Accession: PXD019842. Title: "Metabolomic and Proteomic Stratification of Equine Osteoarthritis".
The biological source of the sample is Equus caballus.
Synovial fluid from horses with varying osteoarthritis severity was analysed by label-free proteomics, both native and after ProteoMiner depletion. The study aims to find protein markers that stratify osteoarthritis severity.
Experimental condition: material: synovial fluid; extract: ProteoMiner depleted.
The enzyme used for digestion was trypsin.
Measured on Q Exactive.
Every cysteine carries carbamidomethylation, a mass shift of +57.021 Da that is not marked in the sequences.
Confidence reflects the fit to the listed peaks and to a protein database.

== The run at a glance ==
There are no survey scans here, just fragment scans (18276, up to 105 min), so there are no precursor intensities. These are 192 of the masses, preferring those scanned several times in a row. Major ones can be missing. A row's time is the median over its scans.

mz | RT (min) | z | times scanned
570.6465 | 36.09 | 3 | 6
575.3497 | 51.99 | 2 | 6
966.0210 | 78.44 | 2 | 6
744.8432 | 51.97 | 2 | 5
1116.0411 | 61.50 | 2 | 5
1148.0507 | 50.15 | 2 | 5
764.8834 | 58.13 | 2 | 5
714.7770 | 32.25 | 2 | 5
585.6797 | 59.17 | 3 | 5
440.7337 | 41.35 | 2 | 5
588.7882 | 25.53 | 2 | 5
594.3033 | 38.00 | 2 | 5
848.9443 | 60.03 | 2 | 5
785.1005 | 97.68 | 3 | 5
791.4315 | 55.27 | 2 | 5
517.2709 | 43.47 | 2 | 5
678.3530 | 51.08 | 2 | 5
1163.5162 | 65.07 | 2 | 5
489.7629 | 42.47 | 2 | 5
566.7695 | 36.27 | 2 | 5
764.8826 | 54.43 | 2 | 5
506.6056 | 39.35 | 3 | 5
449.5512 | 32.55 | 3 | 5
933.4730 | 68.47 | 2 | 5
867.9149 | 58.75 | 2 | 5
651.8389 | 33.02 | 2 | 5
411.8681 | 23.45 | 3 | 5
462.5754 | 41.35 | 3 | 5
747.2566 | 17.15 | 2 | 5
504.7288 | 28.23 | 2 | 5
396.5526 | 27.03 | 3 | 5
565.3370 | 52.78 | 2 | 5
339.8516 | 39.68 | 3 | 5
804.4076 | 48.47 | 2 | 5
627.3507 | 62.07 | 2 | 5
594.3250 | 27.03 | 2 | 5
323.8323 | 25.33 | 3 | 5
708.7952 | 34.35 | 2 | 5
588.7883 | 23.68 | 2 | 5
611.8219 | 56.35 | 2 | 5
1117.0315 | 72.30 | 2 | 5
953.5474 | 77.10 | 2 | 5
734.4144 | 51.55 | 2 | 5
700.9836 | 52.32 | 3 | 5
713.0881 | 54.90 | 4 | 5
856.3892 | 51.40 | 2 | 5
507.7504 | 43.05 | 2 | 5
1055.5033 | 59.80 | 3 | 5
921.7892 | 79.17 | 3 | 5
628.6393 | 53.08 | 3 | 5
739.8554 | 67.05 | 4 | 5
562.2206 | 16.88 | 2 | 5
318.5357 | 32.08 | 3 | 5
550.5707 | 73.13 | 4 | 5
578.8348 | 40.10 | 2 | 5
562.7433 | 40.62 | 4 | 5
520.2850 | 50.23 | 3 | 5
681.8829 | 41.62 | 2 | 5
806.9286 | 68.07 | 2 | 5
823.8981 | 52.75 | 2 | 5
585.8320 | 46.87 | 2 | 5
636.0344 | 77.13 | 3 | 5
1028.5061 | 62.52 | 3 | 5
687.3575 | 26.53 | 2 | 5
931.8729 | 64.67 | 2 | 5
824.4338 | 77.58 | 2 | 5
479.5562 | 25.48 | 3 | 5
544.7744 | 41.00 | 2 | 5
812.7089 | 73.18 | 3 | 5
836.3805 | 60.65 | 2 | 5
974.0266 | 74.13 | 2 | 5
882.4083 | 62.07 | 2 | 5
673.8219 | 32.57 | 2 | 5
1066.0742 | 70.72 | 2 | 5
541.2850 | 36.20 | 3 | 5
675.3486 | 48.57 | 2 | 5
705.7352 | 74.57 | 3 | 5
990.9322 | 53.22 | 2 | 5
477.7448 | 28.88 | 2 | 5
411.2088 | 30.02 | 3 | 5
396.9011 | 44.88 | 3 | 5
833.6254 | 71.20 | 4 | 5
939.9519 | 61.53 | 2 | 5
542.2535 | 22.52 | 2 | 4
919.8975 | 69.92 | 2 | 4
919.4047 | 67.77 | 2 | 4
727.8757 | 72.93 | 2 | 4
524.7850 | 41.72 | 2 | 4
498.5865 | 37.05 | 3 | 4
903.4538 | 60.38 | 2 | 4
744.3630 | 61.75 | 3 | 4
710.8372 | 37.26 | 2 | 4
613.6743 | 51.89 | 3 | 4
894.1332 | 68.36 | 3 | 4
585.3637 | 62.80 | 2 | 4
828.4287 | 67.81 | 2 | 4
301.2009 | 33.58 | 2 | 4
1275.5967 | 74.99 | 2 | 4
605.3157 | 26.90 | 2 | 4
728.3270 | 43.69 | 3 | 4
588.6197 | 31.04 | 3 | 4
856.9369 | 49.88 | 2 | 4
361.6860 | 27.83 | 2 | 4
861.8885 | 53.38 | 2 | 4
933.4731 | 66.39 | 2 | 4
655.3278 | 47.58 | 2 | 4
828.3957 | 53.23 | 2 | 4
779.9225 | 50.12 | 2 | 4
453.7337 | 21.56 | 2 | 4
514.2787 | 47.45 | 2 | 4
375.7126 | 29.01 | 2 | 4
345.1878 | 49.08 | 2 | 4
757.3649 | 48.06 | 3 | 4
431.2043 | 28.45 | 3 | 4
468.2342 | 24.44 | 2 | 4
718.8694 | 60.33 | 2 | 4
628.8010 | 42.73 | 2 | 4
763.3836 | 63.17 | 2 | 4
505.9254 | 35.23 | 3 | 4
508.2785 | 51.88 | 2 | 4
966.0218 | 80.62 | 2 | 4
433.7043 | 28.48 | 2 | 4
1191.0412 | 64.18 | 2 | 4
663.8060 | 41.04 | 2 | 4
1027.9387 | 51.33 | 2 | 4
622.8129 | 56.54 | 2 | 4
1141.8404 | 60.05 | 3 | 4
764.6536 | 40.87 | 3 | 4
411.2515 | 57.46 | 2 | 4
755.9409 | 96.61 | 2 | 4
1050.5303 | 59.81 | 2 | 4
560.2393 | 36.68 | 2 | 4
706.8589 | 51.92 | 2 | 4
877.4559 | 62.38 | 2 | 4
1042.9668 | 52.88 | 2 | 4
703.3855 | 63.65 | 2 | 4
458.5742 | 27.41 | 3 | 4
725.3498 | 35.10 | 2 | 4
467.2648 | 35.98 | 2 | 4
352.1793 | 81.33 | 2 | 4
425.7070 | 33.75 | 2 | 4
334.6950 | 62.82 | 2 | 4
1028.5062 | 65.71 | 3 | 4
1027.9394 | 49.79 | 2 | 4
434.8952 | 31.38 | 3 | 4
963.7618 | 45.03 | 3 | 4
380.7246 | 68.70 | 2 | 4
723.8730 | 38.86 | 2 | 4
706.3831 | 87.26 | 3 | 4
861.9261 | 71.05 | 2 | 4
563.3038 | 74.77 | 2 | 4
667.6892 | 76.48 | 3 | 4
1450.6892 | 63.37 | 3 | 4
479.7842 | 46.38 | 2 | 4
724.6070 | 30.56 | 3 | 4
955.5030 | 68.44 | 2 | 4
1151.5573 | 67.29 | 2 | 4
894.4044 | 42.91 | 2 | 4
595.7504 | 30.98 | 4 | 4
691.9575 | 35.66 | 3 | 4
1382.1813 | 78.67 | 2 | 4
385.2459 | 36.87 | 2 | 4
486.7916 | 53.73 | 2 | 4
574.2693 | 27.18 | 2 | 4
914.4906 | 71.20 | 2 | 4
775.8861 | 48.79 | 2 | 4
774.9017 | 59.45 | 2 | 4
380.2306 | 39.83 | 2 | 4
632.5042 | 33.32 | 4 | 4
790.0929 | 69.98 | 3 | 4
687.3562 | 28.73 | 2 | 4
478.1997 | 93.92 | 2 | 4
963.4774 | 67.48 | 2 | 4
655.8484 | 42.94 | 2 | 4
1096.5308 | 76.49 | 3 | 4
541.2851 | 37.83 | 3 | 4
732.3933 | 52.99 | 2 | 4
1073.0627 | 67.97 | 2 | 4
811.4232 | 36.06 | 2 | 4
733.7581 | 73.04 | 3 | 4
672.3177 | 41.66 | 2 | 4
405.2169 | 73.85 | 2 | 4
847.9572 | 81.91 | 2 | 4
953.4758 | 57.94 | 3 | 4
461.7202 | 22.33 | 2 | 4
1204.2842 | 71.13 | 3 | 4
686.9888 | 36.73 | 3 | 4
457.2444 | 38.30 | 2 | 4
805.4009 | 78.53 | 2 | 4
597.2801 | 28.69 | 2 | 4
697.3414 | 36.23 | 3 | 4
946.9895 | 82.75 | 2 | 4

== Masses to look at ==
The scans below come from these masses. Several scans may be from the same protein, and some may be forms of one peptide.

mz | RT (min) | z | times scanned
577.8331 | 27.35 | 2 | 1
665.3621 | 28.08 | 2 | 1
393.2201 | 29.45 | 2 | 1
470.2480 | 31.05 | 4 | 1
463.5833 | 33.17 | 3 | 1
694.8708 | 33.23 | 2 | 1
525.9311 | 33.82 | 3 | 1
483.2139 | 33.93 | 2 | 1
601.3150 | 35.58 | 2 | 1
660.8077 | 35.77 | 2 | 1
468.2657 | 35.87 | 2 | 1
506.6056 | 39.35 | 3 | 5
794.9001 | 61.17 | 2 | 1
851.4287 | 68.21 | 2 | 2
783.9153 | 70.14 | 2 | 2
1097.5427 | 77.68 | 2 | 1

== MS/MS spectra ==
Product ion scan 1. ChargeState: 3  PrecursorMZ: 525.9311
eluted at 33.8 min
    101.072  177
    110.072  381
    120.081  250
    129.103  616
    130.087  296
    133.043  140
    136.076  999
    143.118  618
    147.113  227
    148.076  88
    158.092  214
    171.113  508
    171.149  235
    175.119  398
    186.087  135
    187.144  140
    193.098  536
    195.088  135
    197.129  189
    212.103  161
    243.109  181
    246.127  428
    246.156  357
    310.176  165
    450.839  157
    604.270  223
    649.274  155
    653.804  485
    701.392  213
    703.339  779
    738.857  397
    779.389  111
Top candidate: VAVVCRELGCGEAR
Certainty: 0.99
Alternative assignments: none in contention
Protein: CD5 molecule like (CD5L, A0A9L0TP99)
Fragment ions:
133.043 → imm(C(cam))
143.118 → a2
158.092 → y1-NH3
171.113 → b2
175.119 → y1
246.156 → y2
604.270 → y10^2
649.274 → y6
653.804 → y11^2
703.339 → y12^2
738.857 → y13^2

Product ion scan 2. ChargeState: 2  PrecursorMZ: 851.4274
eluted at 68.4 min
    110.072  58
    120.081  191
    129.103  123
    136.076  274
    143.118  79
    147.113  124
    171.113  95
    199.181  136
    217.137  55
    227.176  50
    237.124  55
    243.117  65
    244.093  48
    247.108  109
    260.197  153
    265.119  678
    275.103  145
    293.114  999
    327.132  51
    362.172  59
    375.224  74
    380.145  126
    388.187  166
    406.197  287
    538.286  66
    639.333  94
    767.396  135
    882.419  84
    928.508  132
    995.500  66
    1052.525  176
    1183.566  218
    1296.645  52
Top candidate: EYLIMGLDGATYDLK
Certainty: 0.99
Alternative assignments: none in contention
Protein: C4a anaphylatoxin (LOC100059239, A0A9L0R7H5)
Fragment ions:
129.103 → y1-H2O
136.076 → imm(Y)
143.118 → internal GL-CO
147.113 → y1
171.113 → internal GL
199.181 → internal LI-CO
227.176 → internal LI
244.093 → internal DGA
260.197 → y2
265.119 → a2
275.103 → b2-H2O
293.114 → b2
375.224 → y3
380.145 → internal TYD
388.187 → b3-H2O
406.197 → b3
538.286 → y4
639.333 → y5
767.396 → y7
882.419 → y8
995.500 → y9
1052.525 → y10
1183.566 → y11
1296.645 → y12

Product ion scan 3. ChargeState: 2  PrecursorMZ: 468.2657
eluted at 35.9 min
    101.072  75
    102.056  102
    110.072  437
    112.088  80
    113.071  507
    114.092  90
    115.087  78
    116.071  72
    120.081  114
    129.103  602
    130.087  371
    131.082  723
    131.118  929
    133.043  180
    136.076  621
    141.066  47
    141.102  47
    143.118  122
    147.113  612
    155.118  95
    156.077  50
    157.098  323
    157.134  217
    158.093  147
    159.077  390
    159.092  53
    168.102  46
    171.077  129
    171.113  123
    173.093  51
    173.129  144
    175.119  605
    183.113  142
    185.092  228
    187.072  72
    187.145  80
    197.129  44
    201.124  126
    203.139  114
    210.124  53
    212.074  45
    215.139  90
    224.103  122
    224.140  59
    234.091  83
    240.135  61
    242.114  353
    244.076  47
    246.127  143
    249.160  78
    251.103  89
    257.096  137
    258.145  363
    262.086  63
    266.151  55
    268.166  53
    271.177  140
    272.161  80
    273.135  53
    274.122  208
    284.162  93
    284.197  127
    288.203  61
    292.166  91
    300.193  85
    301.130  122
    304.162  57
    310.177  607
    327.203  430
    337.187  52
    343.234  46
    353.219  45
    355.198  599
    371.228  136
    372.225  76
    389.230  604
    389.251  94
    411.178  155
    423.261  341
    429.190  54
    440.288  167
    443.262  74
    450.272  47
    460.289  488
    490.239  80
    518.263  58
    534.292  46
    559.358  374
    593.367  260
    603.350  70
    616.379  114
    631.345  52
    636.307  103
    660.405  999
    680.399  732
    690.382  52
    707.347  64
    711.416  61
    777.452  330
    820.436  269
Top candidate: GTPSGILYK
Certainty: 0.99
Alternative assignments: none in contention
Protein: CD5 molecule like (CD5L, A0A9L0TP99)
Fragment ions:
129.103 → y1-H2O
130.087 → y1-NH3
131.082 → a2
136.076 → imm(Y)
141.066 → b2-H2O
147.113 → y1
159.077 → b2
224.103 → internal PSG-H2O
240.135 → internal SGI-H2O
242.114 → internal PSG
258.145 → internal SGI
284.197 → internal GIL
292.166 → y2-H2O
310.177 → y2
355.198 → internal PSGI
371.228 → internal SGIL
389.230 → y7^2
423.261 → y3
593.367 → y5
631.345 → internal PSGILY
680.399 → y6
777.452 → y7

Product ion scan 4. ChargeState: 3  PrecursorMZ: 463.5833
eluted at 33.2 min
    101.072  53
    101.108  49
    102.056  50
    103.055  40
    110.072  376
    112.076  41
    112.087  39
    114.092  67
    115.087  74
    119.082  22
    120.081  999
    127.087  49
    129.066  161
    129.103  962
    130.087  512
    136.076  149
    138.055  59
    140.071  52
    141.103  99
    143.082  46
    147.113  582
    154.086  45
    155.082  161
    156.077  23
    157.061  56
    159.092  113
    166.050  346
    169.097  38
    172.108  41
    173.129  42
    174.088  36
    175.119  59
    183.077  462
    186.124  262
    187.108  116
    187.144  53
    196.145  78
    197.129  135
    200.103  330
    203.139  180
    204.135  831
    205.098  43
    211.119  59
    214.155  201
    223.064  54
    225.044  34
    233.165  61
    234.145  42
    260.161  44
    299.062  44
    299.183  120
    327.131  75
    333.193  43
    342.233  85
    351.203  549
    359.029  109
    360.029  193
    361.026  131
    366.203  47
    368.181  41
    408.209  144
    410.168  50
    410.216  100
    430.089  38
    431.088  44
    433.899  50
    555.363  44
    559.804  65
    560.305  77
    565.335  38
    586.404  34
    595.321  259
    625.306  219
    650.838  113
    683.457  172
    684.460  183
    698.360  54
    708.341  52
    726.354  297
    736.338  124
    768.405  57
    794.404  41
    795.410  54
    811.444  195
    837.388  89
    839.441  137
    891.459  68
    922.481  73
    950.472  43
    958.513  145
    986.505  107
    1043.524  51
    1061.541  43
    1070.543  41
Top candidate: AQAARPGGDTIFGK
Certainty: 0.99
Alternative assignments: none in contention
Protein: Histidine triad nucleotide binding protein 1 (HINT1, F6VIV2)
Fragment ions:
101.072 → imm(Q)
101.108 → imm(K)
112.087 → imm(R-NH3)
120.081 → imm(F)
129.103 → y1-H2O
130.087 → y1-NH3
147.113 → y1
172.108 → a2
183.077 → b2-NH3
186.124 → y2-H2O
187.108 → y2-NH3
200.103 → b2
204.135 → y2
299.183 → internal AAR
327.131 → internal PGGD
333.193 → y3-H2O
351.203 → y3
559.804 → y11^2
560.305 → y11^2+i
565.335 → y5
650.838 → y13-NH3^2
794.404 → y8
891.459 → y9

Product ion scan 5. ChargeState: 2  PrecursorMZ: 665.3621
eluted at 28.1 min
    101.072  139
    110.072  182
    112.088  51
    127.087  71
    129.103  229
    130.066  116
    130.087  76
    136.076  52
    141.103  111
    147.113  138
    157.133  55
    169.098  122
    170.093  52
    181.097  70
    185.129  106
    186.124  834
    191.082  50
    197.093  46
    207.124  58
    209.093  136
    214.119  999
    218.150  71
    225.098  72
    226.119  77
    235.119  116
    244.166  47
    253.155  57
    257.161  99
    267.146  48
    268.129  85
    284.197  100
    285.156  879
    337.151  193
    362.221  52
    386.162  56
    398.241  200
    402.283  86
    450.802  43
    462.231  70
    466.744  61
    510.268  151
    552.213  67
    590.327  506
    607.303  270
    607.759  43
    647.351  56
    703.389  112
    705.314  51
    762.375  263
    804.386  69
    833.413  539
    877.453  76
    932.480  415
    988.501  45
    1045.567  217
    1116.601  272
Top candidate: NVALVAGDTRDAK
Certainty: 0.99
Alternative assignments: none in contention
Protein: Extracellular matrix protein 1 (ECM1, F6QYS3)
Fragment ions:
112.088 → imm(R-NH3)
129.103 → y1-H2O
130.087 → y1-NH3
147.113 → y1
157.133 → internal AL-CO
185.129 → internal AL
186.124 → a2
197.093 → b2-NH3
214.119 → b2
218.150 → y2
257.161 → a3
267.146 → b3-H2O
268.129 → b3-NH3
284.197 → internal VAL
285.156 → b3
398.241 → b4
466.744 → y9^2
590.327 → y5
762.375 → y7
833.413 → y8
932.480 → y9
1045.567 → y10
1116.601 → y11

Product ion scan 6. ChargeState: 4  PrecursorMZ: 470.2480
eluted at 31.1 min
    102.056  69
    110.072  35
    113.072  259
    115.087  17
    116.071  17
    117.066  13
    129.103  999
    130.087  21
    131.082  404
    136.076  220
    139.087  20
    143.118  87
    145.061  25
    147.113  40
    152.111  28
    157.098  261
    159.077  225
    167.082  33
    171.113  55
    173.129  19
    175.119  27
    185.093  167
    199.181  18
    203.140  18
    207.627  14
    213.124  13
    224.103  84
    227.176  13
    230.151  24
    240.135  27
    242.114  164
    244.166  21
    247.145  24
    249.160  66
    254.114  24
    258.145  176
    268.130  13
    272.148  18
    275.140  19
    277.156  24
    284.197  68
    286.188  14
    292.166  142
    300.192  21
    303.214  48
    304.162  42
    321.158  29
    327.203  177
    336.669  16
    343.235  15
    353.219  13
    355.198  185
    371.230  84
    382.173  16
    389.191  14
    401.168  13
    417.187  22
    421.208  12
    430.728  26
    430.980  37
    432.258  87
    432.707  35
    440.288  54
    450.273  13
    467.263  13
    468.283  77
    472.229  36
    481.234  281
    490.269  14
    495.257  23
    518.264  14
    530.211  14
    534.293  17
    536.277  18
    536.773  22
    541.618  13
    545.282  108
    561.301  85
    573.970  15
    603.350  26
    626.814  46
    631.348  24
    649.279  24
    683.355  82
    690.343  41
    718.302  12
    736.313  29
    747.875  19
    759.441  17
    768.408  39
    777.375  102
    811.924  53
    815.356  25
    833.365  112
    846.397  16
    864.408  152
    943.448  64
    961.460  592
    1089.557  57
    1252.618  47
Against scan 3, the neutral mass is about 942.45 Da heavier. Recurring here: that scan's b2 and y1. Moved by the same mass: that scan's y2 to 1252.618 (y10 here).
Top candidate: GTPSGILYKPSSEEERK
Certainty: 0.99
Alternative assignments: none in contention
Protein: CD5 molecule like (CD5L, A0A9L0TP99)
Fragment ions:
102.056 → imm(E)
117.066 → internal SG-CO
129.103 → y1-H2O
130.087 → y1-NH3
131.082 → a2
136.076 → imm(Y)
143.118 → internal GI-CO
145.061 → internal SG
147.113 → y1
152.111 → y2^2
157.098 → internal PS-CO
159.077 → b2
167.082 → internal PS-H2O
171.113 → internal GI
185.093 → internal PS
199.181 → internal IL-CO
207.627 → y3-H2O^2
224.103 → internal PSG-H2O
227.176 → internal IL
240.135 → internal SGI-H2O
242.114 → internal PSG
249.160 → internal LY-CO
258.145 → internal SGI
272.148 → y4-H2O^2
277.156 → internal LY
284.197 → internal GIL
286.188 → y2-NH3
292.166 → internal YK
303.214 → y2
321.158 → y8^3
336.669 → y5-H2O^2
355.198 → internal PSGI
371.230 → internal SGIL
382.173 → b5-H2O
389.191 → y6^2
401.168 → internal PSSE
430.728 → y15^4
430.980 → y15^4+i
432.258 → y3
432.707 → y7^2
468.283 → internal PSGIL
472.229 → y8-H2O^2
481.234 → y8^2
495.257 → b6-H2O
530.211 → internal PSSEE
536.277 → y9-H2O^2
536.773 → y9-NH3^2
541.618 → y14^3
545.282 → y9^2
561.301 → y4
573.970 → y15^3
626.814 → y10^2
631.348 → internal PSGILY
683.355 → y11^2
690.343 → y5
768.408 → y13^2
777.375 → y6
811.924 → y14^2
846.397 → y7-H2O
864.408 → y7
943.448 → y8-H2O
961.460 → y8
1089.557 → y9
1252.618 → y10

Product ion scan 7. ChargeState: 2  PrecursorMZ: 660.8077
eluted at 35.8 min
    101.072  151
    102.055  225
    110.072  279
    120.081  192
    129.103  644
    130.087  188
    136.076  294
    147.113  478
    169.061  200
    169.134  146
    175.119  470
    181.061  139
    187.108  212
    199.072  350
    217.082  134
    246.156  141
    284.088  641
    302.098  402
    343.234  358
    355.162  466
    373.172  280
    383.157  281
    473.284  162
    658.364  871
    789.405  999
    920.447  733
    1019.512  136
Top candidate: EGDVMMGQQVAR
Certainty: 0.99
Alternative assignments: none in contention
Protein: Prostaglandin reductase 1 (PTGR1, A0A9L0S2F1)
Fragment ions:
101.072 → imm(Q)
102.055 → a1
169.061 → b2-H2O
175.119 → y1
246.156 → y2
284.088 → b3-H2O
302.098 → b3
383.157 → b4-H2O
473.284 → y4
658.364 → y6
789.405 → y7
920.447 → y8
1019.512 → y9

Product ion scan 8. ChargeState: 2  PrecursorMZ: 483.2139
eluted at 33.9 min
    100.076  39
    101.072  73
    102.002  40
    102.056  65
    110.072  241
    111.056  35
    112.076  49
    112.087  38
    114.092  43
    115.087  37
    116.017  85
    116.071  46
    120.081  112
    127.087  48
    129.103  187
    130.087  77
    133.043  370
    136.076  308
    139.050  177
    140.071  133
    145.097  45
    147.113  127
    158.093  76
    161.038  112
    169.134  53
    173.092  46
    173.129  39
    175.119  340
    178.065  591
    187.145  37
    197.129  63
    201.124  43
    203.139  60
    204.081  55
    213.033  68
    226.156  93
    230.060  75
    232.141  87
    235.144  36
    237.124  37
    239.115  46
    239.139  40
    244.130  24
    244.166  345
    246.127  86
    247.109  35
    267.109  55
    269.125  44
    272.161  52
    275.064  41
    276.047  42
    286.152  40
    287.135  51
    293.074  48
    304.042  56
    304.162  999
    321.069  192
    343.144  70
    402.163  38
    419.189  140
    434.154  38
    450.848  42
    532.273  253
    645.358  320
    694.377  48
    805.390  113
Top candidate: CCILDER
Certainty: 0.99
Alternative assignments: none in contention
Protein: Fibrinogen gamma chain (FGG, F6W2Y1)
Fragment ions:
102.056 → imm(E)
112.087 → imm(R-NH3)
133.043 → a1
158.093 → y1-NH3
175.119 → y1
286.152 → y2-H2O
287.135 → y2-NH3
293.074 → a2
304.162 → y2
321.069 → b2
402.163 → y3-NH3
419.189 → y3
434.154 → b3
532.273 → y4
645.358 → y5
805.390 → y6

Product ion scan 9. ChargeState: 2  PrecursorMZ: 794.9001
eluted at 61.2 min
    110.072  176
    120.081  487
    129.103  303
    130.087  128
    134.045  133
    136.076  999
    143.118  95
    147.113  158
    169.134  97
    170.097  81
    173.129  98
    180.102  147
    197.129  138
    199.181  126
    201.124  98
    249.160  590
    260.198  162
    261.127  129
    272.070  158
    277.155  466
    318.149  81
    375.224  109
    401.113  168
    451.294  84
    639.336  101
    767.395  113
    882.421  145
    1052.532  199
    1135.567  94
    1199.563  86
Relative to scan 2, this peptide measures about 113.05 Da lighter. The peaks in common include that scan's y1, y2, y3, y5, y7, y8 and y10.
Top candidate: YLIM[+15.9949]GLDGATYDLK
Certainty: 0.99
Alternative assignments: none in contention
Protein: C4a anaphylatoxin (LOC100059239, A0A9L0R7H5)
Fragment ions:
129.103 → y1-H2O
130.087 → y1-NH3
136.076 → imm(Y)
147.113 → y1
249.160 → a2
260.198 → y2
261.127 → internal IM[+15.9949]
277.155 → b2
318.149 → internal IM[+15.9949]G
375.224 → y3
639.336 → y5
767.395 → y7
882.421 → y8
1052.532 → y10
1135.567 → y11-CH4SO
1199.563 → y11

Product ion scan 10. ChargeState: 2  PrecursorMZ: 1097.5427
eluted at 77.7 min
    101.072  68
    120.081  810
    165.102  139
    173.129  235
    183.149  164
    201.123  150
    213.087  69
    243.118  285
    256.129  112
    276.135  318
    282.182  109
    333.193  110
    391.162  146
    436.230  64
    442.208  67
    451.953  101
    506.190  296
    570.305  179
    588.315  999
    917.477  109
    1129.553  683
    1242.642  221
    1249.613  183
Top candidate: SIFQDDFVIPDISEPGTWK
Certainty: 0.90
Alternative assignments: none in contention
Protein: C4a anaphylatoxin (LOC100059239, A0A9L0R7H5)
Fragment ions:
101.072 → imm(Q)
120.081 → imm(F)
173.129 → a2
201.123 → b2
213.087 → internal PD
256.129 → internal PGT
276.135 → internal FQ
333.193 → y2
391.162 → internal FQD
442.208 → internal PGTW
506.190 → internal FQDD
570.305 → y5-H2O
588.315 → y5
917.477 → y8
1129.553 → y10
1242.642 → y11

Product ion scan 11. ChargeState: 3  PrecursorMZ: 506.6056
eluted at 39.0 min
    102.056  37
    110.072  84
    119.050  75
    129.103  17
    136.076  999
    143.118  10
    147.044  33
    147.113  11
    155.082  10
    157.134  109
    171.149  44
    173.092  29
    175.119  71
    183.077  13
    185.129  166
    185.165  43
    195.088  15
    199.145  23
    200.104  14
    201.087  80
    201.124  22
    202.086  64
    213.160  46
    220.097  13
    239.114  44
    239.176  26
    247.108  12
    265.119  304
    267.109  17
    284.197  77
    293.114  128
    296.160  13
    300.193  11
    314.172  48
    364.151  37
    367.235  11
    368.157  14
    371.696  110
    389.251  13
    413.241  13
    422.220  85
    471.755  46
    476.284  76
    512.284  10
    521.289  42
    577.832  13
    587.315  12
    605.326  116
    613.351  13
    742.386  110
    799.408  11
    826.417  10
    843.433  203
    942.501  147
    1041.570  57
Top candidate: YEALVVTHESTIR
Certainty: 0.99
Alternative assignments: none in contention
Protein: Fibrinogen gamma chain (FGG, F6W2Y1)
Fragment ions:
102.056 → imm(E)
110.072 → imm(H)
136.076 → imm(Y)
157.134 → internal AL-CO
171.149 → internal VV-CO
173.092 → internal EA-CO
175.119 → y1
183.077 → internal EA-H2O
185.129 → internal AL
185.165 → internal LV-CO
199.145 → internal VV
201.087 → internal EA
201.124 → internal VT
213.160 → internal LV
239.114 → internal TH
265.119 → a2
267.109 → internal HE
284.197 → internal ALV
293.114 → b2
296.160 → internal EAL-H2O
300.193 → internal VVT
314.172 → internal EAL
364.151 → b3
368.157 → internal THE
371.696 → y6^2
389.251 → y3
413.241 → internal EALV
422.220 → y7^2
471.755 → y8^2
476.284 → y4
512.284 → y9-H2O^2
521.289 → y9^2
577.832 → y10^2
587.315 → y5-H2O
605.326 → y5
613.351 → y11^2
742.386 → y6
843.433 → y7
942.501 → y8
1041.570 → y9

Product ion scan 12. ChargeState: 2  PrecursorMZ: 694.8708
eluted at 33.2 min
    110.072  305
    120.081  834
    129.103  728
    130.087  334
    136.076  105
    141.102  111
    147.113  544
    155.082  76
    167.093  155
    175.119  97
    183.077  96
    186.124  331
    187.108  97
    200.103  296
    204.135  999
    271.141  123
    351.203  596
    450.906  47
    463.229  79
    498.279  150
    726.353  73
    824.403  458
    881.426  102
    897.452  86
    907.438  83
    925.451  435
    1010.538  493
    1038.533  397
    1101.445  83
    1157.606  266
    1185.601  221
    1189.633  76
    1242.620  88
Same neutral mass as scan 4, at another charge and at about the same time. Recurring here: scan 4's b2, y1, y2 and y3.
Top candidate: AQAARPGGDTIFGK
Certainty: 0.99
Alternative assignments: none in contention
Protein: Histidine triad nucleotide binding protein 1 (HINT1, F6VIV2)
Fragment ions:
120.081 → imm(F)
129.103 → y1-H2O
130.087 → y1-NH3
147.113 → y1
155.082 → internal PG
183.077 → b2-NH3
186.124 → y2-H2O
187.108 → y2-NH3
200.103 → b2
204.135 → y2
271.141 → b3
351.203 → y3
463.229 → b10^2
498.279 → b5
824.403 → b9
897.452 → a10
907.438 → b10-H2O
925.451 → b10
1010.538 → a11
1038.533 → b11
1157.606 → a12
1185.601 → b12
1189.633 → y12
1242.620 → b13

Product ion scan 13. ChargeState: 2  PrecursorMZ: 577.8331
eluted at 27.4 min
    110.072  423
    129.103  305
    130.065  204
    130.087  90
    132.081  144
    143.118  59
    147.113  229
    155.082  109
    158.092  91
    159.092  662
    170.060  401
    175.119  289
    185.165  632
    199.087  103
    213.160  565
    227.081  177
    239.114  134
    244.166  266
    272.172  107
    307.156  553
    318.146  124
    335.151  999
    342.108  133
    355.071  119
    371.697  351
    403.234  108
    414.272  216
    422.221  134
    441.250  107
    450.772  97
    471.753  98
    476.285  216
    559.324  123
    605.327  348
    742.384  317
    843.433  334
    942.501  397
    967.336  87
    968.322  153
Compared with scan 11, the neutral mass is about 363.14 Da lighter. The peaks in common include scan 11's y4, y5, y6, y6^2, y7, y7^2, y8 and y8^2.
Top candidate: LVVTHESTIR
Certainty: 0.99
Alternative assignments: none in contention
Protein: Fibrinogen gamma chain (FGG, F6W2Y1)
Fragment ions:
110.072 → imm(H)
158.092 → y1-NH3
175.119 → y1
185.165 → a2
213.160 → b2
239.114 → internal TH
371.697 → y6^2
422.221 → y7^2
471.753 → y8^2
476.285 → y4
605.327 → y5
742.384 → y6
843.433 → y7
942.501 → y8

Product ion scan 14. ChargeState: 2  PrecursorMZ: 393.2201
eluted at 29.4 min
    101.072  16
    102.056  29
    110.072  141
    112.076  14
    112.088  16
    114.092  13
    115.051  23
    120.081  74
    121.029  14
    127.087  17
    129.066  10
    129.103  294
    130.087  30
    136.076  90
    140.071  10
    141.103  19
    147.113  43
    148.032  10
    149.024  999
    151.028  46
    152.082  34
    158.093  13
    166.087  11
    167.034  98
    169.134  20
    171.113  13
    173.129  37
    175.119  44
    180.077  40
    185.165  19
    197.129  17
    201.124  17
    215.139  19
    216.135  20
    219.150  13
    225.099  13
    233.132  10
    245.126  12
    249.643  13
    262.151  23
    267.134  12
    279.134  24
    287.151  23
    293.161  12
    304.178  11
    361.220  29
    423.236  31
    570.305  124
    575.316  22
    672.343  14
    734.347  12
Top candidate: LSSHVSR
Certainty: 0.90
Alternative assignments: none in contention
Protein: Alpha-2-macroglobulin (A2M, F6QAD8)
Fragment ions:
110.072 → imm(H)
112.088 → imm(R-NH3)
158.093 → y1-NH3
173.129 → a2
175.119 → y1
201.124 → b2
245.126 → y2-NH3
249.643 → y4^2
262.151 → y2
293.161 → y5^2
361.220 → y3
672.343 → y6

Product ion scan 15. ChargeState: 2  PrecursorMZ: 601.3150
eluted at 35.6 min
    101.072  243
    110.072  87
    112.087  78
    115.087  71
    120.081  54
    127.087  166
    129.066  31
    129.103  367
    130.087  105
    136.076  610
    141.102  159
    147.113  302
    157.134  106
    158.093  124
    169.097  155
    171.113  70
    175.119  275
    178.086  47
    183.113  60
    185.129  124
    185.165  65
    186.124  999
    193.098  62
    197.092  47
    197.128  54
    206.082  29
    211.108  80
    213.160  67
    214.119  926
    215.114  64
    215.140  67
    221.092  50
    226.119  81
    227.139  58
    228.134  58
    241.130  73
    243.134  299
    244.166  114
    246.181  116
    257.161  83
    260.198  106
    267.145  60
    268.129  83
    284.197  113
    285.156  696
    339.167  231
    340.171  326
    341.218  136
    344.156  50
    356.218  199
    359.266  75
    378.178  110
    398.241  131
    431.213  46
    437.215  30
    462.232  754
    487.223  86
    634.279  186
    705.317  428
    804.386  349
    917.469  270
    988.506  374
Against scan 5, this peptide measures about 128.09 Da lighter. The peaks in common include that scan's b2, b3 and b4. Moved by the same mass: that scan's y5 to 462.232 (y4 here), y7 to 634.279 (y6 here), y8 to 705.317 (y7 here), y9 to 804.386 (y8 here), y10 to 917.469 (y9 here).
Top candidate: NVALVAGDTRDA
Certainty: 0.99
Alternative assignments: none in contention
Protein: Extracellular matrix protein 1 (ECM1, F6QYS3)
Fragment ions:
101.072 → internal AG-CO
112.087 → imm(R-NH3)
129.066 → internal AG
157.134 → internal AL-CO
171.113 → internal VA
185.129 → internal AL
185.165 → internal LV-CO
186.124 → a2
197.092 → b2-NH3
213.160 → internal LV
214.119 → b2
228.134 → internal VAG
257.161 → a3
267.145 → b3-H2O
268.129 → b3-NH3
284.197 → internal VAL
285.156 → b3
341.218 → internal LVAG
344.156 → y3-NH3
398.241 → b4
462.232 → y4
634.279 → y6
705.317 → y7
804.386 → y8
917.469 → y9
988.506 → y10

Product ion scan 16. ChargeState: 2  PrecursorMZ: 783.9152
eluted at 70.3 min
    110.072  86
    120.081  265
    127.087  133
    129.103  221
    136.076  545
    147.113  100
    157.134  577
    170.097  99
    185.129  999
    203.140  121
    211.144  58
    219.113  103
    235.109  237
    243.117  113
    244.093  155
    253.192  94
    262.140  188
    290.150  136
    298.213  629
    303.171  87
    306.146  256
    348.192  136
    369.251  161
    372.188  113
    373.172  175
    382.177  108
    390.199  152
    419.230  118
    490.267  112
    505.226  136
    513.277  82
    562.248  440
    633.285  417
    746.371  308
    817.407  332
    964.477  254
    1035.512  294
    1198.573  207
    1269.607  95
Top candidate: ALLAYAFALAGDQDK
Certainty: 0.99
Alternative assignments: none in contention
Protein: Alpha-2-macroglobulin (A2M, F6QAD8)
Fragment ions:
120.081 → imm(F)
129.103 → y1-H2O
136.076 → imm(Y)
147.113 → y1
157.134 → a2
185.129 → b2
219.113 → internal AF
235.109 → internal AY
244.093 → internal DQ
262.140 → y2
290.150 → internal AFA
298.213 → b3
306.146 → internal AYA
348.192 → internal LAY
369.251 → b4
372.188 → y3-H2O
373.172 → y3-NH3
382.177 → internal YAF
390.199 → y3
419.230 → internal LAYA
505.226 → y4
562.248 → y5
633.285 → y6
746.371 → y7
817.407 → y8
964.477 → y9
1035.512 → y10
1198.573 → y11
1269.607 → y12

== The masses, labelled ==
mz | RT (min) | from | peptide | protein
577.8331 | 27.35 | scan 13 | LVVTHESTIR | FGG
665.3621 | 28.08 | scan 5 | NVALVAGDTRDAK | ECM1
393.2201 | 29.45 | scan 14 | LSSHVSR | A2M
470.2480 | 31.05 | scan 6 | GTPSGILYKPSSEEERK | CD5L
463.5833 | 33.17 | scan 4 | AQAARPGGDTIFGK | HINT1
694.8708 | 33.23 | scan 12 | AQAARPGGDTIFGK | HINT1
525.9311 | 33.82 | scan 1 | VAVVCRELGCGEAR | CD5L
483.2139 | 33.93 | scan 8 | CCILDER | FGG
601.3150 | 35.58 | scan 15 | NVALVAGDTRDA | ECM1
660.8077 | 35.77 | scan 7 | EGDVMMGQQVAR | PTGR1
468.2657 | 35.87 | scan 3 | GTPSGILYK | CD5L
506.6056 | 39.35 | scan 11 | YEALVVTHESTIR | FGG
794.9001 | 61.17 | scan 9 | YLIM[+15.9949]GLDGATYDLK | C4a anaphylatoxin (A0A9L0R7H5)
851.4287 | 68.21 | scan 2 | EYLIMGLDGATYDLK | C4a anaphylatoxin (A0A9L0R7H5)
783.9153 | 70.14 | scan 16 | ALLAYAFALAGDQDK | A2M
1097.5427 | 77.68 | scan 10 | SIFQDDFVIPDISEPGTWK | C4a anaphylatoxin (A0A9L0R7H5)

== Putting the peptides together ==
- Scans 1, 3 and 6: 3 peptides of CD5 molecule like (CD5L, A0A9L0TP99). These scans cover residues 100-130 of its 389 residues.
- Scans 2, 9 and 10: 3 peptides of C4a anaphylatoxin (LOC100059239, A0A9L0R7H5). These scans cover residues 196-214 and 1682-1696 of its 1744 residues.
- Scans 5 and 15: 2 peptides of Extracellular matrix protein 1 (ECM1, F6QYS3). These scans cover residues 528-540 of its 562 residues.
- Scans 8, 11 and 13: 3 peptides of Fibrinogen gamma chain (FGG, F6W2Y1). These scans cover residues 34-40 and 122-134 of its 444 residues.
- Scans 14 and 16: 2 peptides of Alpha-2-macroglobulin (A2M, F6QAD8). These scans cover residues 1143-1157 and 1396-1402 of its 1467 residues.